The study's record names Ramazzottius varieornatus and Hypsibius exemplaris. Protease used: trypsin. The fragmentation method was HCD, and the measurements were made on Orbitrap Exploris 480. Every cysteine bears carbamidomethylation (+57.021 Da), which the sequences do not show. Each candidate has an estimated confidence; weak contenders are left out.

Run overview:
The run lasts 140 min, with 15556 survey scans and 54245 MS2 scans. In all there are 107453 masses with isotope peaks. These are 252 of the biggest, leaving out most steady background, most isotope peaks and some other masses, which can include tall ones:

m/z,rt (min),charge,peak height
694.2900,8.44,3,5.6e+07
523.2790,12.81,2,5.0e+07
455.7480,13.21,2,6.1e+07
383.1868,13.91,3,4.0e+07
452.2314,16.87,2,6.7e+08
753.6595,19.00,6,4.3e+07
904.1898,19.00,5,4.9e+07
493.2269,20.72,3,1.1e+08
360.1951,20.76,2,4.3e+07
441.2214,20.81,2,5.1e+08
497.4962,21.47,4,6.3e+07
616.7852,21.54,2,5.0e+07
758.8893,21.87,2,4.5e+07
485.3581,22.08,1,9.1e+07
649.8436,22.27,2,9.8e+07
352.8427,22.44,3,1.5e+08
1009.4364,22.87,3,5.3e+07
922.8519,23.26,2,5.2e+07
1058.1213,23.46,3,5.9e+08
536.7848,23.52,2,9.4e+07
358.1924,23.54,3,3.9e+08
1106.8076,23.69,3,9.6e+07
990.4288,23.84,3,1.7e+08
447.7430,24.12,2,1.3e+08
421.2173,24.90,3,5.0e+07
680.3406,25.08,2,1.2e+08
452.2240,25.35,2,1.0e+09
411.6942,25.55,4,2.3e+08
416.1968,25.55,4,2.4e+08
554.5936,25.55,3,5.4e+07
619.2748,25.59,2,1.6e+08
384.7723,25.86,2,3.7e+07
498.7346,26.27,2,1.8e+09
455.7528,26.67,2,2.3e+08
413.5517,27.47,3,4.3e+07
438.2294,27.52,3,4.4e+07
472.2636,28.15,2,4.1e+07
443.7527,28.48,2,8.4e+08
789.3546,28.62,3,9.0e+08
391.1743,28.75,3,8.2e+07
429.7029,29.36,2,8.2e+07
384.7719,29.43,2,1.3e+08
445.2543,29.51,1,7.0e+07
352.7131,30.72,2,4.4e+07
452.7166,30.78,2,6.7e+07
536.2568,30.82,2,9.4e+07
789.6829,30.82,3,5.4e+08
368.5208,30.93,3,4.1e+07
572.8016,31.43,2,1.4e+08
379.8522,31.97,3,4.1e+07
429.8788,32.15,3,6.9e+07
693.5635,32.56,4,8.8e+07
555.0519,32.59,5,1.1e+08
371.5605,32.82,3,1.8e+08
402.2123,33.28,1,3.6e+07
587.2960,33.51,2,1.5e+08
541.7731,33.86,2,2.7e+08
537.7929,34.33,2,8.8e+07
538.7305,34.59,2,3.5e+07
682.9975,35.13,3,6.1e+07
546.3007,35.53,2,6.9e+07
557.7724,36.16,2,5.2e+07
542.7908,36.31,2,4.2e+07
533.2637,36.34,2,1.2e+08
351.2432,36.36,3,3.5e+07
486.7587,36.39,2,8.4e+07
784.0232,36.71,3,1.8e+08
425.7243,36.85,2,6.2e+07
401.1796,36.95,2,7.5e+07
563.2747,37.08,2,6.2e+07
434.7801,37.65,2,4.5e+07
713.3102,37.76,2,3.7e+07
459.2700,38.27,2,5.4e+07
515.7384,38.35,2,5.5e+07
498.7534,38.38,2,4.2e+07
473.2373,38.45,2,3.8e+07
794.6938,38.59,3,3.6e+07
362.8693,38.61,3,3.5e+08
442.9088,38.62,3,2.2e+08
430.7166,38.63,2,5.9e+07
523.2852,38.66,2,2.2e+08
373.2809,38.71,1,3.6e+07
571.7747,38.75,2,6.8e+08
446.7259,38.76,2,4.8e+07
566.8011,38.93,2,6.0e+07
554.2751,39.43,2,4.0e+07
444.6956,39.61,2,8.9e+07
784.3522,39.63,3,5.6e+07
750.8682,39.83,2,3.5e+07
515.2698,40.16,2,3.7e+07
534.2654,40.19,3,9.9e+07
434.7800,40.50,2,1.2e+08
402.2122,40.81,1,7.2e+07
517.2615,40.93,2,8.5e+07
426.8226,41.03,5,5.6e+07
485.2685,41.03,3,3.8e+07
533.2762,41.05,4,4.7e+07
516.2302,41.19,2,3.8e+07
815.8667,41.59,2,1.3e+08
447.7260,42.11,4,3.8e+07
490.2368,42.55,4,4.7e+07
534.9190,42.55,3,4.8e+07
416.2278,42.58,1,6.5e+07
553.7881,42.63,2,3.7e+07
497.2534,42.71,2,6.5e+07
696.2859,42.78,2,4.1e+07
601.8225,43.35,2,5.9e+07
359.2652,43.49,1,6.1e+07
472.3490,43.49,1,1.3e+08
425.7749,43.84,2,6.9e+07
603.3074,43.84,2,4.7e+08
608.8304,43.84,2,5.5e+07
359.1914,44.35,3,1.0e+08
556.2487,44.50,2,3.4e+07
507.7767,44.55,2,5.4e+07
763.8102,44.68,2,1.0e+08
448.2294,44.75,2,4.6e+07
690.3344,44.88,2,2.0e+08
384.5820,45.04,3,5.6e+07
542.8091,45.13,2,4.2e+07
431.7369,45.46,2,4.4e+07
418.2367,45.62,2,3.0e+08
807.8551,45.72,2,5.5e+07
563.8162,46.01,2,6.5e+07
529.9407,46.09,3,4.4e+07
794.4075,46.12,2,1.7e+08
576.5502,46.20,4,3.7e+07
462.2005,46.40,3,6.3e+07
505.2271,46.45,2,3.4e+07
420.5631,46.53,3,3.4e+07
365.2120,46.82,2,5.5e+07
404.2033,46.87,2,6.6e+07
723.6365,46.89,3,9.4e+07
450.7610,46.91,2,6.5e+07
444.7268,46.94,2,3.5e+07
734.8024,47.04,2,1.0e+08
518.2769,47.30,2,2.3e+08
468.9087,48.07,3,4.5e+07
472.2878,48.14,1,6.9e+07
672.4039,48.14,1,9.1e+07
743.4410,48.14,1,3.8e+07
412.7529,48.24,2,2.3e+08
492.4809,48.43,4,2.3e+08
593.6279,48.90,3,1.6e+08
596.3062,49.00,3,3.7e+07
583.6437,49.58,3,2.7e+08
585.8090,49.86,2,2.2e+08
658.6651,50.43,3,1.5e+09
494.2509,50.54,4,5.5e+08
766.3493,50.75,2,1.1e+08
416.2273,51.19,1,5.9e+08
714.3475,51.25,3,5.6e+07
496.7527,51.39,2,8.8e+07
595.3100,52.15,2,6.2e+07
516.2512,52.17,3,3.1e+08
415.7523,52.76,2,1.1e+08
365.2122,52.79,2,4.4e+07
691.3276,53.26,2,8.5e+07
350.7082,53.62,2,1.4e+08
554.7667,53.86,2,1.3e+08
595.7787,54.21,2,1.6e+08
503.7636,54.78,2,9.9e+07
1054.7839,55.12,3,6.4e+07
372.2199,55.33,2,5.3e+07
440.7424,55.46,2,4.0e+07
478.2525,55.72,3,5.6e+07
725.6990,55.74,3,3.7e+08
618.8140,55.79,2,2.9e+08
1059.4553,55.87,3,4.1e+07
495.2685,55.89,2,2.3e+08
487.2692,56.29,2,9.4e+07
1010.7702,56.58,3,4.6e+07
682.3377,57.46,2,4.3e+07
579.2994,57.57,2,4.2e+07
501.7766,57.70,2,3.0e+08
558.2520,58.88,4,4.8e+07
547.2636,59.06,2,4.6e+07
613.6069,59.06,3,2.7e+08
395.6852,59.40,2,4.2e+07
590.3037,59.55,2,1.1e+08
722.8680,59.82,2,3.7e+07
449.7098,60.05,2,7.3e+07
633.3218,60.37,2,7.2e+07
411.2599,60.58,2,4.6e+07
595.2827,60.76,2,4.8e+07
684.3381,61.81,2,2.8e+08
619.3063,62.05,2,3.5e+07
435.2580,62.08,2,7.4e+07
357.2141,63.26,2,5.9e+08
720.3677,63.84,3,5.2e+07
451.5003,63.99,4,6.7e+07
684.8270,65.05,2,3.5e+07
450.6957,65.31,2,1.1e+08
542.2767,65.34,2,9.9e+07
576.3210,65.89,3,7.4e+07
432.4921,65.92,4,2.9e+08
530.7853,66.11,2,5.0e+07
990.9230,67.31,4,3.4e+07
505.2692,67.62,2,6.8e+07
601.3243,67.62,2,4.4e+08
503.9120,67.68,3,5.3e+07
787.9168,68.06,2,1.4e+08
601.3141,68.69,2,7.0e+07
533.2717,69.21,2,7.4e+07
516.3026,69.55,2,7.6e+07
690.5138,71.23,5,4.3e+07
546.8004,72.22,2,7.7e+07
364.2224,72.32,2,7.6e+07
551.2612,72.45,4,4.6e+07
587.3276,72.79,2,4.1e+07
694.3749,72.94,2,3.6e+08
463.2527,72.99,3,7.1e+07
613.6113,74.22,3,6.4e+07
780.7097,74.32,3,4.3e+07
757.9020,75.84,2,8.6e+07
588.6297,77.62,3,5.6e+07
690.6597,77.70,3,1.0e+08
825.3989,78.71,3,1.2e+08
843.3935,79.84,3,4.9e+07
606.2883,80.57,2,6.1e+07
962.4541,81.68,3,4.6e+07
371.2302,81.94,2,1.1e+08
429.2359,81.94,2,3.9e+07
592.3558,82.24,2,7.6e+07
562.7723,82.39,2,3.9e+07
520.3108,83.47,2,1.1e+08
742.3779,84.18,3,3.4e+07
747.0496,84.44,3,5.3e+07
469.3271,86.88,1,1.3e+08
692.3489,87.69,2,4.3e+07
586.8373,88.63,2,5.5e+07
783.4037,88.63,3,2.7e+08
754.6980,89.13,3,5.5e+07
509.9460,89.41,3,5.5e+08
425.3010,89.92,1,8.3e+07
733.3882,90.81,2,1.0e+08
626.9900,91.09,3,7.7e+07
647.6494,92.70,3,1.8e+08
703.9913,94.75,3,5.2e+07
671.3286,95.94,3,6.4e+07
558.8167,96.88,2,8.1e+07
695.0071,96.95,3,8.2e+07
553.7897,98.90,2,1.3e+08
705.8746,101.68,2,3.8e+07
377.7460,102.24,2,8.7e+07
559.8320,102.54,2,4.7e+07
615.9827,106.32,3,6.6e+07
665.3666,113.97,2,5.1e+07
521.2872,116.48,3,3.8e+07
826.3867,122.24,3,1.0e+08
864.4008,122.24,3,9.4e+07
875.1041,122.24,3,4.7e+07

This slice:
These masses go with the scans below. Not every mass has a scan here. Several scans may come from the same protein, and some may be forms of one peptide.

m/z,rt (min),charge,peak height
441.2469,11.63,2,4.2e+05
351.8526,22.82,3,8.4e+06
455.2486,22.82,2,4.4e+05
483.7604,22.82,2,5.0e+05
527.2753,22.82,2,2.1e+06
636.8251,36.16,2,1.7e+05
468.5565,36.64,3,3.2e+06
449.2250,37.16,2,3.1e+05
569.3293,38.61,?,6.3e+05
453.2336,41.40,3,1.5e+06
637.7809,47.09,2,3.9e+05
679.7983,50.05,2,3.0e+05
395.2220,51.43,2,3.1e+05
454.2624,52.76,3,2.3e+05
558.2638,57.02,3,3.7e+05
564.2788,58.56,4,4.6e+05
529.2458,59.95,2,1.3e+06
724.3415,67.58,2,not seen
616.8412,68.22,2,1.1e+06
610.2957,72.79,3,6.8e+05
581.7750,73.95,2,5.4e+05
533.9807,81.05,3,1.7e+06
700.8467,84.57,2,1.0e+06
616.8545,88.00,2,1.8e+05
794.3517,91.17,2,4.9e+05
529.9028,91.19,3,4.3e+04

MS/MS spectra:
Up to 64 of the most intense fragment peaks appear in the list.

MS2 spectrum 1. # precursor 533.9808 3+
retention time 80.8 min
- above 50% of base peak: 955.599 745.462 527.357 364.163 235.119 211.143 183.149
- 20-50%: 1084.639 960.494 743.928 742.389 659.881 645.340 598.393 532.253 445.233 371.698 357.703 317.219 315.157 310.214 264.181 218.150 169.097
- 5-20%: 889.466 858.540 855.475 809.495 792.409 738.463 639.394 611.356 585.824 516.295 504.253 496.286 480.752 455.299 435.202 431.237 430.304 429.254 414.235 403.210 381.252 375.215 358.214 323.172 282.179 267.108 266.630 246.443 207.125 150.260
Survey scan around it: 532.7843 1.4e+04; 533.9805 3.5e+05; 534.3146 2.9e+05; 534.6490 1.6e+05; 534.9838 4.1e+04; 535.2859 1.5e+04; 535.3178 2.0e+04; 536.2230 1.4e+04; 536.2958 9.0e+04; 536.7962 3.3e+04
Annotation: 218.150 -> y2 +AK | 317.219 -> y3 +V | 430.304 -> y4 +L | 527.357 -> y5 +P | 264.181 -> y5^2 | 598.393 -> y6 +A | 745.462 -> y7 +F | 858.540 -> y8 +L | 955.599 -> y9 +P | 1084.639 -> y10 +E | 611.356 -> y11^2 +H | 659.881 -> y12^2 +P | 743.928 -> y14^2 +PA | 496.286 -> y14^3 | 211.143 -> b2 +LP | 282.179 -> b3 +A | 516.295 -> b5 +PH | 645.340 -> b6 +E | 323.172 -> b6^2 | 742.389 -> b7 +P | 371.698 -> b7^2 | 855.475 -> b8 +L | 585.824 -> b11^2 +FAP | 183.149 -> a2 | 169.097 -> int. PA | 207.125 -> int. PH-CO | 235.119 -> int. PH | 267.108 -> int. HE | 310.214 -> int. PLV | 358.214 -> int. PLF | 364.163 -> int. PHE | 381.252 -> int. APLV | 403.210 -> int. PAPH | 435.202 -> int. APHE | 532.253 -> int. PAPHE
First choice: LPAPHEPLFAPLVAK
Match confidence: 0.99
Alternatives: -
Source protein: Alpha-1,4 glucan phosphorylase (RvY_15658-1, A0A1D1VVP7)

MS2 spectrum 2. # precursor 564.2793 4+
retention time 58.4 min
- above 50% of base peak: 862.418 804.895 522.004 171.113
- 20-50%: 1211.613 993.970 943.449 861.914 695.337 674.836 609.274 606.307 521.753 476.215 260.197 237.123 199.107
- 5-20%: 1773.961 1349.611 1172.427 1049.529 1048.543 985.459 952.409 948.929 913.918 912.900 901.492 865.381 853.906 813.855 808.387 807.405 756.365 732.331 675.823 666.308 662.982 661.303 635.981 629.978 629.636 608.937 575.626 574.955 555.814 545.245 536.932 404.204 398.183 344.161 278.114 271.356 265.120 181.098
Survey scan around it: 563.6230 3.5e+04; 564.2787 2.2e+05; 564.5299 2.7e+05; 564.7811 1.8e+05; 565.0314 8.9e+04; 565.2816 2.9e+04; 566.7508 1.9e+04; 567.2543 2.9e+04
Annotation: 260.197 -> y2 +LK | 1048.543 -> y8 | 1211.613 -> y9 +Y | 606.307 -> y9^2 | 674.836 -> y10^2 +H | 756.365 -> y11^2 +Y | 804.895 -> y12^2 +P | 536.932 -> y12^3 | 861.914 -> y13^2 +N | 943.449 -> y14^2 +Y | 993.970 -> y15^2 +T | 662.982 -> y15^3 | 695.337 -> y16^3 +P | 521.753 -> y16^4 | 171.113 -> b2 +VA | 985.459 -> y15-NH3^2 | 181.098 -> int. PT-H2O | 199.107 -> int. PT | 237.123 -> int. TY-CO | 265.120 -> int. TY | 278.114 -> int. YN | 398.183 -> int. PYH | 476.215 -> int. PTYN | 522.004 -> y16^4+i | 862.418 -> y13^2+i
First choice: VAPTYNPYHYYERNPELK
Match confidence: 0.99
Alternatives: -
Source protein: Alpha-1,4 glucan phosphorylase (RvY_15658-1, A0A1D1VVP7)

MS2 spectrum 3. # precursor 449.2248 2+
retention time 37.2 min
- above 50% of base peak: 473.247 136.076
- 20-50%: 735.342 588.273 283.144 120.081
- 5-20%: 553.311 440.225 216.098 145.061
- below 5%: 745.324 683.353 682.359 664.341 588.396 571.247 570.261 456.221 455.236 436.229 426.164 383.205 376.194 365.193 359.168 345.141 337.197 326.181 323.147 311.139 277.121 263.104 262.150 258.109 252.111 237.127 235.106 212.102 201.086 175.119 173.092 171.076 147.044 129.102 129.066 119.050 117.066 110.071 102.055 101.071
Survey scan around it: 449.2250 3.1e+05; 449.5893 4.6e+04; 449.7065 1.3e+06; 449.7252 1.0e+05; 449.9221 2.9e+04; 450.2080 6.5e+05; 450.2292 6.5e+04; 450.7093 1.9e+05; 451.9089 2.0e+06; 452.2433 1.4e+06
Annotation: 326.181 -> y3 +HAV | 383.205 -> y4 +G | 440.225 -> y5 +G | 553.311 -> y6 +L | 682.359 -> y7 +E | 145.061 -> b2 +SG | 216.098 -> b3 +A | 345.141 -> b4 +E | 365.193 -> y4-H2O | 664.341 -> y7-H2O | 117.066 -> a2 | 102.055 -> Imm-E | 110.071 -> Imm-H
First choice: SGAELGGHAV
Match confidence: 0.90
Alternatives: -
Source protein: Peptidase C1A papain C-terminal domain-containing protein (RvY_18533-1, A0A1D1W644)

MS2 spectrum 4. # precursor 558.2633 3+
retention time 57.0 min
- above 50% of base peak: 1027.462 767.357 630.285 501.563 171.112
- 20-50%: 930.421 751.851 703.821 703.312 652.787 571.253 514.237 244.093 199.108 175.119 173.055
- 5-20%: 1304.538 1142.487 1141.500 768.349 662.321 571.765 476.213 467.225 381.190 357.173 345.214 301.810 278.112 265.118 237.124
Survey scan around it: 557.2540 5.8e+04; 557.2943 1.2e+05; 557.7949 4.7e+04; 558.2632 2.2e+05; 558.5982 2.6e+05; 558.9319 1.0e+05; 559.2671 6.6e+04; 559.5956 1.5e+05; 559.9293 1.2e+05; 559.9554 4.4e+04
Against scan 2, this peptide measures about 581.32 Da lighter. The peaks in common include that scan's b2. Shifted by that mass, divided by the ion's charge: scan 2's y8 to 467.225 (y3 here), y9 to 630.285 (y4 here), y12^2 to 514.237 (y7^2 here), y13^2 to 571.253 (y8^2 here), y14^2 to 652.787 (y9^2 here).
Annotation: 175.119 -> y1 +R | 467.225 -> y3 +YE | 630.285 -> y4 +Y | 767.357 -> y5 +H | 930.421 -> y6 +Y | 1027.462 -> y7 +P | 514.237 -> y7^2 | 1141.500 -> y8 +N | 571.253 -> y8^2 | 652.787 -> y9^2 +Y | 703.312 -> y10^2 +T | 751.851 -> y11^2 +P | 501.563 -> y11^3 | 171.112 -> b2 +VA | 199.108 -> int. PT | 237.124 -> int. TY-CO | 265.118 -> int. TY | 278.112 -> int. YN | 476.213 -> int. PTYN
First choice: VAPTYNPYHYYER
Match confidence: 0.99
Alternatives: -
Source protein: Alpha-1,4 glucan phosphorylase (RvY_15658-1, A0A1D1VVP7)

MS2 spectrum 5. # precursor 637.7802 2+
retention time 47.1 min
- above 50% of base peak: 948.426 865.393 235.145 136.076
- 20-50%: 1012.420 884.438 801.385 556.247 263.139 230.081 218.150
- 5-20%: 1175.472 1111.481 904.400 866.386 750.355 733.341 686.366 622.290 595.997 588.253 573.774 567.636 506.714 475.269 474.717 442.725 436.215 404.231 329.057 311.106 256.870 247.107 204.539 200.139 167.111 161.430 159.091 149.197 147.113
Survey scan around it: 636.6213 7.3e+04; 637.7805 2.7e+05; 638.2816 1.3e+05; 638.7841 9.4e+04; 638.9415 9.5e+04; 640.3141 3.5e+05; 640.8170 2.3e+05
Annotation: 147.113 -> y1 +K | 218.150 -> y2 +A | 404.231 -> y3 +W | 475.269 -> y4 +A | 622.290 -> y5 +M(+15.99) | 750.355 -> y6 +Q | 865.393 -> y7 +D | 1012.420 -> y8 +M(+15.99) | 506.714 -> y8^2 | 1175.472 -> y9 +Y | 588.253 -> y9^2 | 263.139 -> b2 +VY | 200.139 -> y2-H2O | 686.366 -> y6-CH4SO | 733.341 -> y6-NH3 | 801.385 -> y7-CH4SO | 948.426 -> y8-CH4SO | 474.717 -> y8-CH4SO^2 | 1111.481 -> y9-CH4SO | 556.247 -> y9-CH4SO^2 | 235.145 -> a2 | 311.106 -> int. YM(+15.99) | 136.076 -> Imm-Y | 159.091 -> Imm-W
First choice: VYM(+15.99)DQM(+15.99)AWAK
Match confidence: 0.99
Alternatives: -
Source protein: Alpha-1,4 glucan phosphorylase (RvY_15658-1, A0A1D1VVP7)

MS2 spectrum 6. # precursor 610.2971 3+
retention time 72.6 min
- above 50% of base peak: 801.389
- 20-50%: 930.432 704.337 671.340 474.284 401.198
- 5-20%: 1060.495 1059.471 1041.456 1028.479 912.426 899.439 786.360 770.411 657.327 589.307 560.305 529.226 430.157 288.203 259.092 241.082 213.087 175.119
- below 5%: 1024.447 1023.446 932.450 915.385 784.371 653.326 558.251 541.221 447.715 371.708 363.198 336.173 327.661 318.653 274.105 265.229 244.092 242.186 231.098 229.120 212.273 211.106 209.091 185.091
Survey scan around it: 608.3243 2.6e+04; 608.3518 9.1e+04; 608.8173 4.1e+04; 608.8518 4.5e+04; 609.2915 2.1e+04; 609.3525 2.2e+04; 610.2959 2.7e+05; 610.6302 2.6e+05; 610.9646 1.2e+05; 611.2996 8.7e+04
Annotation: 175.119 -> y1 +R | 288.203 -> y2 +L | 474.284 -> y3 +W | 589.307 -> y4 +D | 704.337 -> y5 +D | 801.389 -> y6 +P | 401.198 -> y6^2 | 930.432 -> y7 +E | 1059.471 -> y8 +E | 242.186 -> b2 +IK | 671.340 -> b6 | 336.173 -> b6^2 | 770.411 -> b7 +V | 899.439 -> b8 +E | 1028.479 -> b9 +E | 784.371 -> y6-NH3 | 912.426 -> y7-H2O | 1041.456 -> y8-H2O | 653.326 -> b6-H2O | 327.661 -> b6-NH3^2 | 185.091 -> int. PD-CO | 211.106 -> int. VE-H2O | 213.087 -> int. PD | 229.120 -> int. VE | 231.098 -> int. EE-CO | 241.082 -> int. EE-H2O | 259.092 -> int. EE | 430.157 -> int. DGEQ
First choice: IKDGEQVEEPDDWLR
Match confidence: 0.99
Alternatives: -
Source protein: Alpha-1,4 glucan phosphorylase (RvY_15658-1, A0A1D1VVP7)

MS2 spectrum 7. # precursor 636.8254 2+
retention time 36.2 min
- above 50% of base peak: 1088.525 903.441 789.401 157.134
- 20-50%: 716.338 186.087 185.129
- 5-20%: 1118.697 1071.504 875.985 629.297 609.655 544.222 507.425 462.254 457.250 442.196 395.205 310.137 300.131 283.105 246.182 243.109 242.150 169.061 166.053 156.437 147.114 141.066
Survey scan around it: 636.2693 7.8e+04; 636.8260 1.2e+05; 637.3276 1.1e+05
Annotation: 147.114 -> y1 +K | 246.182 -> y2 +V | 462.254 -> y4 +SE | 789.401 -> y7 +PTE | 395.205 -> y7^2 | 903.441 -> y8 +N | 1088.525 -> y10 +GQ | 185.129 -> b2 +AL | 242.150 -> b3 +G | 1071.504 -> y10-NH3 | 157.134 -> a2 | 186.087 -> int. GQ | 243.109 -> int. QN | 300.131 -> int. GQN | 442.196 -> int. NPTE | 544.222 -> int. PTESE
First choice: ALGQNPTESEVK
Match confidence: 0.99
Alternatives: -
Source protein: EF-hand domain-containing protein (RvY_15366-1, A0A1D1VZD9)

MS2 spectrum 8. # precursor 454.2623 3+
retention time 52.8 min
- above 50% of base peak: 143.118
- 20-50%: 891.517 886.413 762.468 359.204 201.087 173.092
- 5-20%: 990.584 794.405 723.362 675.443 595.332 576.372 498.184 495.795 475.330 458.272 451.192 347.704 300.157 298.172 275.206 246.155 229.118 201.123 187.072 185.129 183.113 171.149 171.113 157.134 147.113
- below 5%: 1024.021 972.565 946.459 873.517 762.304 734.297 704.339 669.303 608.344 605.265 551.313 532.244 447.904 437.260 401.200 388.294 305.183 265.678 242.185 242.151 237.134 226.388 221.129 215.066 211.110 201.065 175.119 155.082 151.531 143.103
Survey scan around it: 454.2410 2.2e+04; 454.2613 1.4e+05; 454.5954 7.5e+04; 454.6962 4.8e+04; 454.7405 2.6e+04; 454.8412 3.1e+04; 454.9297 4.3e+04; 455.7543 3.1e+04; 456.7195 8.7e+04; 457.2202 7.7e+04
Annotation: 147.113 -> y1 +K | 275.206 -> y2 +K | 388.294 -> y3 +I | 475.330 -> y4 +S | 576.372 -> y5 +T | 675.443 -> y6 +V | 762.468 -> y7 +S | 891.517 -> y8 +E | 990.584 -> y9 +V | 495.795 -> y9^2 | 171.113 -> b2 +GI | 242.151 -> b3 +A | 873.517 -> y8-H2O | 437.260 -> y8-H2O^2 | 972.565 -> y9-H2O | 551.313 -> y10-H2O^2 | 143.118 -> a2 | 157.134 -> int. IA-CO | 173.092 -> int. AE-CO | 183.113 -> int. VT-H2O | 185.129 -> int. IA | 201.087 -> int. AE | 201.123 -> int. VT | 211.110 -> int. EV-H2O | 229.118 -> int. EV | 242.185 -> int. IK | 300.157 -> int. AEV
First choice: GIAEVESVTSIKK
Match confidence: 0.99
Alternatives: -
Source protein: Alpha-1,4 glucan phosphorylase (RvY_15658-1, A0A1D1VVP7)

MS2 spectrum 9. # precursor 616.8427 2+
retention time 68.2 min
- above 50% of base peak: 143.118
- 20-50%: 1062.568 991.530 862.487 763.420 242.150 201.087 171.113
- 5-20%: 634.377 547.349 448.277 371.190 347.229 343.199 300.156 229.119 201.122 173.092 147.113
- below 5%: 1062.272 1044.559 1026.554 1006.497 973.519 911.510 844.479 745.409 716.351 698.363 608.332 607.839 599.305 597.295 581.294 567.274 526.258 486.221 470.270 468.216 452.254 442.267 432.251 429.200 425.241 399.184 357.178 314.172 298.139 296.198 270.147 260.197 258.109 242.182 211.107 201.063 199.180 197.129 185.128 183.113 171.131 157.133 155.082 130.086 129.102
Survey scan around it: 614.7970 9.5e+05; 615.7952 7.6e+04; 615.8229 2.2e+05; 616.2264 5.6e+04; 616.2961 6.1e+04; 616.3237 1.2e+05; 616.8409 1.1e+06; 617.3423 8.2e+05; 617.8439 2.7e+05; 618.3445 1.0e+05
Compared with scan 8, the neutral mass is about 128.09 Da lighter. Shared peaks include that scan's b2, b3 and y1. Moved by the same mass: that scan's y3 to 260.197 (y2 here), y4 to 347.229 (y3 here), y5 to 448.277 (y4 here), y6 to 547.349 (y5 here), y7 to 634.377 (y6 here).
Annotation: 147.113 -> y1 +K | 260.197 -> y2 +I | 347.229 -> y3 +S | 448.277 -> y4 +T | 547.349 -> y5 +V | 634.377 -> y6 +S | 763.420 -> y7 +E | 862.487 -> y8 +V | 991.530 -> y9 +E | 1062.568 -> y10 +A | 171.113 -> b2 +GI | 242.150 -> b3 +A | 371.190 -> b4 +E | 599.305 -> b6 +VE | 129.102 -> y1-H2O | 130.086 -> y1-NH3 | 745.409 -> y7-H2O | 844.479 -> y8-H2O | 973.519 -> y9-H2O | 1044.559 -> y10-H2O | 452.254 -> b5-H2O | 581.294 -> b6-H2O | 143.118 -> a2 | 343.199 -> a4 | 607.839 -> precursor-H2O^2 | 608.332 -> precursor-NH3^2 | 157.133 -> int. IA-CO | 173.092 -> int. AE-CO | 183.113 -> int. VT-H2O | 185.128 -> int. IA | 201.087 -> int. AE | 201.122 -> int. VT | 211.107 -> int. EV-H2O | 229.119 -> int. EV | 300.156 -> int. AEV | 314.172 -> int. IAE | 429.200 -> int. AEVE
First choice: GIAEVESVTSIK
Match confidence: 0.99
Alternatives: -
Source protein: Alpha-1,4 glucan phosphorylase (RvY_15658-1, A0A1D1VVP7)

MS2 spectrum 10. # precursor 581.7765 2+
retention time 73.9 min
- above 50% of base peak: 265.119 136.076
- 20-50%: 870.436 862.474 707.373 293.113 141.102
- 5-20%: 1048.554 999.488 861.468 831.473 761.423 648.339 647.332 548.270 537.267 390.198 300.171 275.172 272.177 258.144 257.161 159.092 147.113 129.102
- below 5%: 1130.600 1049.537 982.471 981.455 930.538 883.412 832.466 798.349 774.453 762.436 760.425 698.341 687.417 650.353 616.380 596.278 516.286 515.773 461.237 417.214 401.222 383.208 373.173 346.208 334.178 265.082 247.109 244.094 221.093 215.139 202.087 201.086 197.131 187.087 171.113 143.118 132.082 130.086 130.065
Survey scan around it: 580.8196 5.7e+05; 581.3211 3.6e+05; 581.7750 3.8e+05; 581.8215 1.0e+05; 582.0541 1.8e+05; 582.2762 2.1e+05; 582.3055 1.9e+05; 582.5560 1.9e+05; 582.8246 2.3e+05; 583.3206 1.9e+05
Annotation: 147.113 -> y1 +K | 275.172 -> y2 +Q | 390.198 -> y3 +D | 537.267 -> y4 +F | 650.353 -> y5 +I | 707.373 -> y6 +G | 870.436 -> y7 +Y | 999.488 -> y8 +E | 293.113 -> b2 +YE | 129.102 -> y1-H2O | 130.086 -> y1-NH3 | 257.161 -> y2-H2O | 258.144 -> y2-NH3 | 373.173 -> y3-NH3 | 265.119 -> a2 | 143.118 -> int. GI-CO | 171.113 -> int. GI | 221.093 -> int. YG | 244.094 -> int. DQ | 334.178 -> int. YGI | 136.076 -> Imm-Y
First choice: YEYGIFDQK
Match confidence: 0.99
Alternatives: -
Source protein: Alpha-1,4 glucan phosphorylase (RvY_15658-1, A0A1D1VVP7)

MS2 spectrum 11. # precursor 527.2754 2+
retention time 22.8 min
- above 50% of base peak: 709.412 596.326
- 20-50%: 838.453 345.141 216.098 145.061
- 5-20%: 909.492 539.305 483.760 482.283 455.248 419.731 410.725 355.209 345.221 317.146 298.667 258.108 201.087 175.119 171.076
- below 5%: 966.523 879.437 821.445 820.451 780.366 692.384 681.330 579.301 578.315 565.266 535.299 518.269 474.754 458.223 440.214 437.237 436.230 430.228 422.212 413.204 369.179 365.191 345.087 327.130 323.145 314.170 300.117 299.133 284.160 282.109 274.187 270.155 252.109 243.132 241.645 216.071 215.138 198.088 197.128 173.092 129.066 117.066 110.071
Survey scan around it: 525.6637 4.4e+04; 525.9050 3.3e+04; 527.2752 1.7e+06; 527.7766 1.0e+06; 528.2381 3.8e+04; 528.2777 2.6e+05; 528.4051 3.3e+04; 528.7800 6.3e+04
Against scan 3, the neutral mass is about 156.10 Da heavier. Recurring here: scan 3's b2, b3 and b4. Moved by the same mass: scan 3's y3 to 482.283 (y4 here), y4 to 539.305 (y5 here), y5 to 596.326 (y6 here), y6 to 709.412 (y7 here), y7 to 838.453 (y8 here).
Annotation: 175.119 -> y1 +R | 274.187 -> y2 +V | 345.221 -> y3 +A | 482.283 -> y4 +H | 539.305 -> y5 +G | 270.155 -> y5^2 | 596.326 -> y6 +G | 298.667 -> y6^2 | 709.412 -> y7 +L | 355.209 -> y7^2 | 838.453 -> y8 +E | 419.731 -> y8^2 | 909.492 -> y9 +A | 455.248 -> y9^2 | 483.760 -> y10^2 +G | 145.061 -> b2 +SG | 216.098 -> b3 +A | 345.141 -> b4 +E | 458.223 -> b5 +L | 780.366 -> b9 | 879.437 -> b10 +V | 579.301 -> y6-NH3 | 692.384 -> y7-NH3 | 410.725 -> y8-H2O^2 | 474.754 -> y10-H2O^2 | 198.088 -> b3-H2O | 327.130 -> b4-H2O | 117.066 -> a2 | 317.146 -> a4 | 430.228 -> a5 | 518.269 -> precursor-H2O^2 | 129.066 -> int. GA | 173.092 -> int. AE-CO | 201.087 -> int. AE | 252.109 -> int. GGH | 258.108 -> int. GAE | 314.170 -> int. AEL | 323.145 -> int. GGHA | 365.191 -> int. LGGH | 110.071 -> Imm-H
First choice: SGAELGGHAVR
Match confidence: 0.99
Alternatives: -
Source protein: Peptidase C1A papain C-terminal domain-containing protein (RvY_18533-1, A0A1D1W644)

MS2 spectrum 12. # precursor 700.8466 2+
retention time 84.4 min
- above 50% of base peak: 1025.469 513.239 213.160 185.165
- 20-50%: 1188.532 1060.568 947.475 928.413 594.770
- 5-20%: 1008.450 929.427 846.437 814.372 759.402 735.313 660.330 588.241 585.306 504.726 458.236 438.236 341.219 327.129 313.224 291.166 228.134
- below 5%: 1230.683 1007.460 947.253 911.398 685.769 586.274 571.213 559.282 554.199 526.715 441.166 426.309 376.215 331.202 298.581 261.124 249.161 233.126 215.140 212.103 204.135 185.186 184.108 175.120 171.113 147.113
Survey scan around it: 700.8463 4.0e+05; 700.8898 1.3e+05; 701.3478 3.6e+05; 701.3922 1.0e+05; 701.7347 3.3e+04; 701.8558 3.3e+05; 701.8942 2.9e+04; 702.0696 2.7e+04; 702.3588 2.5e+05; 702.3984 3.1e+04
Annotation: 147.113 -> y1 +K | 204.135 -> y2 +G | 291.166 -> y3 +S | 438.236 -> y4 +F | 585.306 -> y5 +F | 814.372 -> y7 +DN | 928.413 -> y8 +N | 1025.469 -> y9 +P | 513.239 -> y9^2 | 1188.532 -> y10 +Y | 594.770 -> y10^2 | 213.160 -> b2 +VL | 911.398 -> y8-NH3 | 1007.460 -> y9-H2O | 1008.450 -> y9-NH3 | 504.726 -> y9-NH3^2 | 185.165 -> a2 | 184.108 -> int. PN-CO | 212.103 -> int. PN | 261.124 -> int. YP | 327.129 -> int. PND | 588.241 -> int. PNDNF | 735.313 -> int. PNDNFF
First choice: VLYPNDNFFSGK
Match confidence: 0.99
Alternatives: -
Source protein: Alpha-1,4 glucan phosphorylase (RvY_15658-1, A0A1D1VVP7)

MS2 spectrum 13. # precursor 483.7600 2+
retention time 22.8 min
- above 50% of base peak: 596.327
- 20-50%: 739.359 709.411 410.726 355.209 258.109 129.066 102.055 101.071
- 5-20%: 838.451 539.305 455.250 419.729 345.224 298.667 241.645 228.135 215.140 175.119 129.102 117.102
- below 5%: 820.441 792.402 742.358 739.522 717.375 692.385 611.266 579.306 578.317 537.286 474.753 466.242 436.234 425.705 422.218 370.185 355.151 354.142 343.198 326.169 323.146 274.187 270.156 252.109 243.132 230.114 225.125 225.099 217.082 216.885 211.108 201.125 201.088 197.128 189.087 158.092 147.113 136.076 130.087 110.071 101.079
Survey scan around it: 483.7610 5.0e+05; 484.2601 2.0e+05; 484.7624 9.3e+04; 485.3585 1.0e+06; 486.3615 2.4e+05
Relative to scan 11, this peptide measures about 87.03 Da lighter. The two peak together, so the shorter may have broken off the longer in the ion source. The peaks in common include scan 11's y5^2, y6, y6^2, y7, y7^2, y8, y8^2 and y9^2. Moved by the same mass: that scan's b3 to 129.066 (b2 here), b4 to 258.109 (b3 here), b10 to 792.402 (b9 here).
Annotation: 175.119 -> y1 +R | 274.187 -> y2 +V | 345.224 -> y3 +A | 539.305 -> y5 +GH | 270.156 -> y5^2 | 596.327 -> y6 +G | 298.667 -> y6^2 | 709.411 -> y7 +L | 355.209 -> y7^2 | 838.451 -> y8 +E | 419.729 -> y8^2 | 455.250 -> y9^2 +A | 129.066 -> b2 +GA | 258.109 -> b3 +E | 792.402 -> b9 | 158.092 -> y1-NH3 | 579.306 -> y6-NH3 | 692.385 -> y7-NH3 | 820.441 -> y8-H2O | 410.726 -> y8-H2O^2 | 101.071 -> a2 | 230.114 -> a3 | 474.753 -> precursor-H2O^2 | 201.088 -> int. AE | 215.140 -> int. EL-CO | 225.125 -> int. EL-H2O | 228.135 -> int. LGG | 243.132 -> int. EL | 252.109 -> int. GGH | 323.146 -> int. GGHA | 102.055 -> Imm-E | 110.071 -> Imm-H
First choice: GAELGGHAVR
Match confidence: 0.99
Alternatives: -
Source protein: Peptidase C1A papain C-terminal domain-containing protein (RvY_18533-1, A0A1D1W644)

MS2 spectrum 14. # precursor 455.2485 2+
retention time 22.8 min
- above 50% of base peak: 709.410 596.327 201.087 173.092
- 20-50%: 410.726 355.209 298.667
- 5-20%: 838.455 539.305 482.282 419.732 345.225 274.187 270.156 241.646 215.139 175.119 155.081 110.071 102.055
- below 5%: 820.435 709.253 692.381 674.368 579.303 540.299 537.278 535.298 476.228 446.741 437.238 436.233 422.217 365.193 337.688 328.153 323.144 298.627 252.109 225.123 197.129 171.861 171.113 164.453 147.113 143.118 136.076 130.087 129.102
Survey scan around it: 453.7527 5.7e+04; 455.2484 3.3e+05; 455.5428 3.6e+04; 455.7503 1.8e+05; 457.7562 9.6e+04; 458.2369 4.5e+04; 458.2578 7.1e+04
Relative to scan 13, this peptide measures about 57.02 Da lighter. The two peak together, so the shorter may have broken off the longer in the ion source. Shared peaks include that scan's y5, y5^2, y6, y6^2, y7, y7^2, y8 and y8^2. Moved by the same mass: that scan's b3 to 201.087 (b2 here).
Annotation: 175.119 -> y1 +R | 274.187 -> y2 +V | 345.225 -> y3 +A | 482.282 -> y4 +H | 241.646 -> y4^2 | 539.305 -> y5 +G | 270.156 -> y5^2 | 596.327 -> y6 +G | 298.667 -> y6^2 | 709.410 -> y7 +L | 355.209 -> y7^2 | 838.455 -> y8 +E | 419.732 -> y8^2 | 201.087 -> b2 +AE | 579.303 -> y6-NH3 | 692.381 -> y7-NH3 | 820.435 -> y8-H2O | 410.726 -> y8-H2O^2 | 173.092 -> a2 | 143.118 -> int. LG-CO | 171.113 -> int. LG | 252.109 -> int. GGH | 323.144 -> int. GGHA | 365.193 -> int. LGGH | 102.055 -> Imm-E | 110.071 -> Imm-H
First choice: AELGGHAVR
Match confidence: 0.99
Alternatives: -
Source protein: Peptidase C1A papain C-terminal domain-containing protein (RvY_18533-1, A0A1D1W644)

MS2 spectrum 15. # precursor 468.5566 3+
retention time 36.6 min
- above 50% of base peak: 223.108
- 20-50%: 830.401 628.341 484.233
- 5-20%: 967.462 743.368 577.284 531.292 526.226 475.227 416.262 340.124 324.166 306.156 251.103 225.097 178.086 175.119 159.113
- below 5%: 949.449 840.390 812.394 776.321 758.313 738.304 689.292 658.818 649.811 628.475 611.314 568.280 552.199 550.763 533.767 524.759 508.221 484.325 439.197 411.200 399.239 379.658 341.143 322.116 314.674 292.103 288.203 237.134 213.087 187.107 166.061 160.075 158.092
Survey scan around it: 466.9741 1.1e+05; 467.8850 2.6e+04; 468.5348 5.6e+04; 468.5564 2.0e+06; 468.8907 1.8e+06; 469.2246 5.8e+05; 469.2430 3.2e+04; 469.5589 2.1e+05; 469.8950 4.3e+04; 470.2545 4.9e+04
Annotation: 175.119 -> y1 +R | 288.203 -> y2 +I | 416.262 -> y3 +Q | 531.292 -> y4 +D | 628.341 -> y5 +P | 314.674 -> y5^2 | 743.368 -> y6 +D | 830.401 -> y7 +S | 967.462 -> y8 +H | 484.233 -> y8^2 | 533.767 -> y9^2 +V | 577.284 -> y10^2 +S | 658.818 -> y11^2 +Y | 251.103 -> b2 +SY | 776.321 -> b7 | 158.092 -> y1-NH3 | 399.239 -> y3-NH3 | 611.314 -> y5-NH3 | 812.394 -> y7-H2O | 949.449 -> y8-H2O | 475.227 -> y8-H2O^2 | 524.759 -> y9-H2O^2 | 568.280 -> y10-H2O^2 | 649.811 -> y11-H2O^2 | 758.313 -> b7-H2O | 379.658 -> b7-H2O^2 | 223.108 -> a2 | 159.113 -> int. SV-CO | 187.107 -> int. SV | 213.087 -> int. DP | 225.097 -> int. HS | 237.134 -> int. VH | 306.156 -> int. SVH-H2O | 322.116 -> int. HSD-H2O | 324.166 -> int. SVH | 340.124 -> int. HSD | 341.143 -> int. PDQ | 411.200 -> int. SVHS | 439.197 -> int. VHSD
First choice: SYSVHSDPDQIR
Match confidence: 0.99
Alternatives: -
Source protein: Peptidase C1A papain C-terminal domain-containing protein (RvY_18533-1, A0A1D1W644)

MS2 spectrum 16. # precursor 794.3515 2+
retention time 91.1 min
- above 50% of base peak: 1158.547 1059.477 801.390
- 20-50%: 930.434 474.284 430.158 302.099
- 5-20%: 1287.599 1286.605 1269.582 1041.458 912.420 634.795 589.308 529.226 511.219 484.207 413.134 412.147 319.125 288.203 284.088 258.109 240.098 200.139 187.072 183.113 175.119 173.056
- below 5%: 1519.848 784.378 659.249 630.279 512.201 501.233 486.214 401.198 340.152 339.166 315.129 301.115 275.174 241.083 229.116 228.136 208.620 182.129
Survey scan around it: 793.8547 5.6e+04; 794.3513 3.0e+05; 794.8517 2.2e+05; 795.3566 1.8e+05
Relative to scan 6, this peptide measures about 241.18 Da lighter. The peaks in common include scan 6's y1, y2, y3, y4, y6, y6^2, y7 and y8. Shifted by that mass: that scan's b6 to 430.158 (b4 here), b7 to 529.226 (b5 here).
Annotation: 175.119 -> y1 +R | 288.203 -> y2 +L | 474.284 -> y3 +W | 589.308 -> y4 +D | 801.390 -> y6 +PD | 401.198 -> y6^2 | 930.434 -> y7 +E | 1059.477 -> y8 +E | 1158.547 -> y9 +V | 1286.605 -> y10 +Q | 173.056 -> b2 +DG | 302.099 -> b3 +E | 430.158 -> b4 +Q | 529.226 -> b5 +V | 912.420 -> y7-H2O | 1041.458 -> y8-H2O | 1269.582 -> y10-NH3 | 634.795 -> y10-H2O^2 | 284.088 -> b3-H2O | 412.147 -> b4-H2O | 413.134 -> b4-NH3 | 511.219 -> b5-H2O | 512.201 -> b5-NH3 | 501.233 -> a5 | 187.072 -> int. GE | 200.139 -> int. QV-CO | 228.136 -> int. QV | 229.116 -> int. VE | 240.098 -> int. EQ-H2O | 258.109 -> int. EQ | 315.129 -> int. GEQ | 1287.599 -> y10+i
First choice: DGEQVEEPDDWLR
Match confidence: 0.99
Alternatives: -
Source protein: Alpha-1,4 glucan phosphorylase (RvY_15658-1, A0A1D1VVP7)

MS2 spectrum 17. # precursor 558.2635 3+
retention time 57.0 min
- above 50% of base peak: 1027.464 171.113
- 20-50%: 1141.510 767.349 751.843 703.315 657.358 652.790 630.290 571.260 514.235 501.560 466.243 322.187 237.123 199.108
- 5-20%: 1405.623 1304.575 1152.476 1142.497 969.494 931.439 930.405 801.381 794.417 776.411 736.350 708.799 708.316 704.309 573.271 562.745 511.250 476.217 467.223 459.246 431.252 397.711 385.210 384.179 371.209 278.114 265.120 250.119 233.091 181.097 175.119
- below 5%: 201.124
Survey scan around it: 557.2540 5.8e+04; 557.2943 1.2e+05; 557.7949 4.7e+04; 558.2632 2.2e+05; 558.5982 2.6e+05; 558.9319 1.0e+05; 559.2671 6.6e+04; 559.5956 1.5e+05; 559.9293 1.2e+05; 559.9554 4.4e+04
Same precursor as scan 4 and at about the same time. The peaks in common include scan 4's y7, y7^2, y8, y8^2, y9^2, y10^2, y11^2 and y11^3.
Annotation: 175.119 -> y1 +R | 467.223 -> y3 +YE | 630.290 -> y4 +Y | 767.349 -> y5 +H | 384.179 -> y5^2 | 930.405 -> y6 +Y | 1027.464 -> y7 +P | 514.235 -> y7^2 | 1141.510 -> y8 +N | 571.260 -> y8^2 | 1304.575 -> y9 +Y | 652.790 -> y9^2 | 1405.623 -> y10 +T | 703.315 -> y10^2 | 751.843 -> y11^2 +P | 501.560 -> y11^3 | 171.113 -> b2 +VA | 562.745 -> y8-NH3^2 | 181.097 -> int. PT-H2O | 199.108 -> int. PT | 237.123 -> int. TY-CO | 250.119 -> int. YN-CO | 265.120 -> int. TY | 278.114 -> int. YN | 476.217 -> int. PTYN | 573.271 -> int. PTYNP
First choice: VAPTYNPYHYYER
Match confidence: 0.99
Alternatives: -
Source protein: Alpha-1,4 glucan phosphorylase (RvY_15658-1, A0A1D1VVP7)

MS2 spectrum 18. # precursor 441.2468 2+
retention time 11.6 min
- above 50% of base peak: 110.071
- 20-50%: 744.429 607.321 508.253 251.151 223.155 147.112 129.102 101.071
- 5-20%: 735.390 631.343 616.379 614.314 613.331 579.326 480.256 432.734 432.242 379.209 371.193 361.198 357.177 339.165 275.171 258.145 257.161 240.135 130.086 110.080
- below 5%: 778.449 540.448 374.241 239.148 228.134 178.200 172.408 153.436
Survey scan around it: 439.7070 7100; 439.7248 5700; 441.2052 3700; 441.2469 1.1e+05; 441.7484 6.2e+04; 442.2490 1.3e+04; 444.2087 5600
Annotation: 147.112 -> y1 +K | 275.171 -> y2 +Q | 374.241 -> y3 +V | 631.343 -> y5 +QE | 744.429 -> y6 +L | 251.151 -> b2 +HL | 379.209 -> b3 +Q | 508.253 -> b4 +E | 607.321 -> b5 +V | 129.102 -> y1-H2O | 130.086 -> y1-NH3 | 257.161 -> y2-H2O | 258.145 -> y2-NH3 | 613.331 -> y5-H2O | 614.314 -> y5-NH3 | 361.198 -> b3-H2O | 223.155 -> a2 | 480.256 -> a4 | 579.326 -> a5 | 432.242 -> precursor-H2O^2 | 432.734 -> precursor-NH3^2 | 228.134 -> int. VQ | 339.165 -> int. QEV-H2O | 357.177 -> int. QEV | 371.193 -> int. LQE | 101.071 -> Imm-Q | 110.071 -> Imm-H
First choice: HLQEVQK
Match confidence: 0.99
Alternatives: -
Source protein: Alpha-1,4 glucan phosphorylase (RvY_15658-1, A0A1D1VVP7)

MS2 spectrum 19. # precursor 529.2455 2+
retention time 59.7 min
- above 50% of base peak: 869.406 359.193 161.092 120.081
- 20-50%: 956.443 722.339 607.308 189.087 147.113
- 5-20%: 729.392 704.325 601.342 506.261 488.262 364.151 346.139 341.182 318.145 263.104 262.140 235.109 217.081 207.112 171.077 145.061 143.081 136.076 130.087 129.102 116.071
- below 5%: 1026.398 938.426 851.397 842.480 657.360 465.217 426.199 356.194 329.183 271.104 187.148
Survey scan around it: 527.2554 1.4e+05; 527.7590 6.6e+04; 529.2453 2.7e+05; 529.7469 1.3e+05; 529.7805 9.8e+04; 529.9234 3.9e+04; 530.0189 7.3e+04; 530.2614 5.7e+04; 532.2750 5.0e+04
Annotation: 147.113 -> y1 +K | 262.140 -> y2 +D | 359.193 -> y3 +P | 506.261 -> y4 +F | 607.308 -> y5 +T | 722.339 -> y6 +D | 869.406 -> y7 +F | 956.443 -> y8 +S | 189.087 -> b2 +TS | 129.102 -> y1-H2O | 130.087 -> y1-NH3 | 341.182 -> y3-H2O | 704.325 -> y6-H2O | 851.397 -> y7-H2O | 426.199 -> y7-H2O^2 | 938.426 -> y8-H2O | 171.077 -> b2-H2O | 318.145 -> b3-H2O | 161.092 -> a2 | 207.112 -> int. SF-CO | 217.081 -> int. DT | 235.109 -> int. SF | 263.104 -> int. FD | 346.139 -> int. FDT-H2O | 364.151 -> int. FDT | 120.081 -> Imm-F
First choice: TSFDTFPDK
Match confidence: 0.99
Alternatives: -
Source protein: Alpha-1,4 glucan phosphorylase (RvY_15658-1, A0A1D1VVP7)

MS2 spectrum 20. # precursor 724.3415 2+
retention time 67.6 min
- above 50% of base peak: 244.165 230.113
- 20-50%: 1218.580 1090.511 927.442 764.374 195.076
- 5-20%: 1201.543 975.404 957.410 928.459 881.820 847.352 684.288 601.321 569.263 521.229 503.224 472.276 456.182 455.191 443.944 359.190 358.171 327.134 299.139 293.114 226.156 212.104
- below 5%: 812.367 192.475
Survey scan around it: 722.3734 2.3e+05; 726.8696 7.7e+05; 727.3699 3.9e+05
Annotation: 244.165 -> y2 +PK | 359.190 -> y3 +D | 472.276 -> y4 +L | 601.321 -> y5 +E | 764.374 -> y6 +Y | 927.442 -> y7 +Y | 1090.511 -> y8 +Y | 1218.580 -> y9 +Q | 230.113 -> b2 +TQ | 358.171 -> b3 +Q | 521.229 -> b4 +Y | 684.288 -> b5 +Y | 847.352 -> b6 +Y | 226.156 -> y2-H2O | 1201.543 -> y9-NH3 | 212.104 -> b2-H2O | 503.224 -> b4-H2O | 293.114 -> int. YE | 299.139 -> int. YY-CO | 327.134 -> int. YY | 455.191 -> int. QYY | 569.263 -> int. YYEL
First choice: TQQYYYELDPK
Match confidence: 0.99
Alternatives: -
Source protein: Alpha-1,4 glucan phosphorylase (RvY_15658-1, A0A1D1VVP7)

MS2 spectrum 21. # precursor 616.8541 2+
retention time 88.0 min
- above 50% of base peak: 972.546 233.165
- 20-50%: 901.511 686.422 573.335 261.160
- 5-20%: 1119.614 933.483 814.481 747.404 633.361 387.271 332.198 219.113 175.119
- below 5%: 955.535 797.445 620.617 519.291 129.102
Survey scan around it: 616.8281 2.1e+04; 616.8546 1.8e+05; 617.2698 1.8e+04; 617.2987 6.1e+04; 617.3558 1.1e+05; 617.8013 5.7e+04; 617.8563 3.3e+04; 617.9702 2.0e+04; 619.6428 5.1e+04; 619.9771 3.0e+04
Annotation: 175.119 -> y1 +R | 387.271 -> y3 +VL | 573.335 -> y5 +GE | 686.422 -> y6 +L | 814.481 -> y7 +Q | 901.511 -> y8 +S | 972.546 -> y9 +A | 1119.614 -> y10 +F | 261.160 -> b2 +IF | 332.198 -> b3 +A | 797.445 -> y7-NH3 | 233.165 -> a2 | 219.113 -> int. FA
First choice: IFASQLGEVLR
Match confidence: 0.99
Alternatives: -
Source protein: EF-hand domain-containing protein (RvY_15366-1, A0A1D1VZD9)

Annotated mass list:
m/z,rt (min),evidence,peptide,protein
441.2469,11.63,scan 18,HLQEVQK,"Alpha-1,4 glucan phosphorylase (A0A1D1VVP7)"
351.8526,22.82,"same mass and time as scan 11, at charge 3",SGAELGGHAVR,Peptidase C1A papain C-terminal domain-containing protein (A0A1D1W644)
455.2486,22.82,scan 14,AELGGHAVR,Peptidase C1A papain C-terminal domain-containing protein (A0A1D1W644)
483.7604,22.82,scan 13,GAELGGHAVR,Peptidase C1A papain C-terminal domain-containing protein (A0A1D1W644)
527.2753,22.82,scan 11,SGAELGGHAVR,Peptidase C1A papain C-terminal domain-containing protein (A0A1D1W644)
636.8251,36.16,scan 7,ALGQNPTESEVK,EF-hand domain-containing protein (A0A1D1VZD9)
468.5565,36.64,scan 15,SYSVHSDPDQIR,Peptidase C1A papain C-terminal domain-containing protein (A0A1D1W644)
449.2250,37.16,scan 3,SGAELGGHAV,Peptidase C1A papain C-terminal domain-containing protein (A0A1D1W644)
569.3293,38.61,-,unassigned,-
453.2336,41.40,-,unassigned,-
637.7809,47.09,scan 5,VYM(+15.99)DQM(+15.99)AWAK,"Alpha-1,4 glucan phosphorylase (A0A1D1VVP7)"
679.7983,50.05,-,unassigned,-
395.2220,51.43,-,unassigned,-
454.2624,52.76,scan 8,GIAEVESVTSIKK,"Alpha-1,4 glucan phosphorylase (A0A1D1VVP7)"
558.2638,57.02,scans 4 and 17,VAPTYNPYHYYER,"Alpha-1,4 glucan phosphorylase (A0A1D1VVP7)"
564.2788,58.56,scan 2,VAPTYNPYHYYERNPELK,"Alpha-1,4 glucan phosphorylase (A0A1D1VVP7)"
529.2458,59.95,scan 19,TSFDTFPDK,"Alpha-1,4 glucan phosphorylase (A0A1D1VVP7)"
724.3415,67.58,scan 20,TQQYYYELDPK,"Alpha-1,4 glucan phosphorylase (A0A1D1VVP7)"
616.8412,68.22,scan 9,GIAEVESVTSIK,"Alpha-1,4 glucan phosphorylase (A0A1D1VVP7)"
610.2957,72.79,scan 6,IKDGEQVEEPDDWLR,"Alpha-1,4 glucan phosphorylase (A0A1D1VVP7)"
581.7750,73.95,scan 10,YEYGIFDQK,"Alpha-1,4 glucan phosphorylase (A0A1D1VVP7)"
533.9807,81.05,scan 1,LPAPHEPLFAPLVAK,"Alpha-1,4 glucan phosphorylase (A0A1D1VVP7)"
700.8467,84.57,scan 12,VLYPNDNFFSGK,"Alpha-1,4 glucan phosphorylase (A0A1D1VVP7)"
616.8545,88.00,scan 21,IFASQLGEVLR,EF-hand domain-containing protein (A0A1D1VZD9)
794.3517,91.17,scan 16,DGEQVEEPDDWLR,"Alpha-1,4 glucan phosphorylase (A0A1D1VVP7)"
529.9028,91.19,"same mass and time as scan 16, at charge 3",DGEQVEEPDDWLR,"Alpha-1,4 glucan phosphorylase (A0A1D1VVP7)"

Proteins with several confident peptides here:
- Scans 1, 2, 4, 5, 6, 8, 9, 10, 12, 16, 17, 18, 19 and 20: 13 peptides of Alpha-1,4 glucan phosphorylase (RvY_15658-1, A0A1D1VVP7). These scans cover residues 18-30, 71-81, 162-185, 280-291, 326-334, 412-418, 723-740, 791-800 and 835-849 of its 877 residues.
- Scans 3, 11, 13, 14 and 15: 5 peptides of Peptidase C1A papain C-terminal domain-containing protein (RvY_18533-1, A0A1D1W644). These scans cover residues 240-251 and 282-292 of its 344 residues.
- Scans 7 and 21: 2 peptides of EF-hand domain-containing protein (RvY_15366-1, A0A1D1VZD9). These scans cover residues 30-52 of its 150 residues.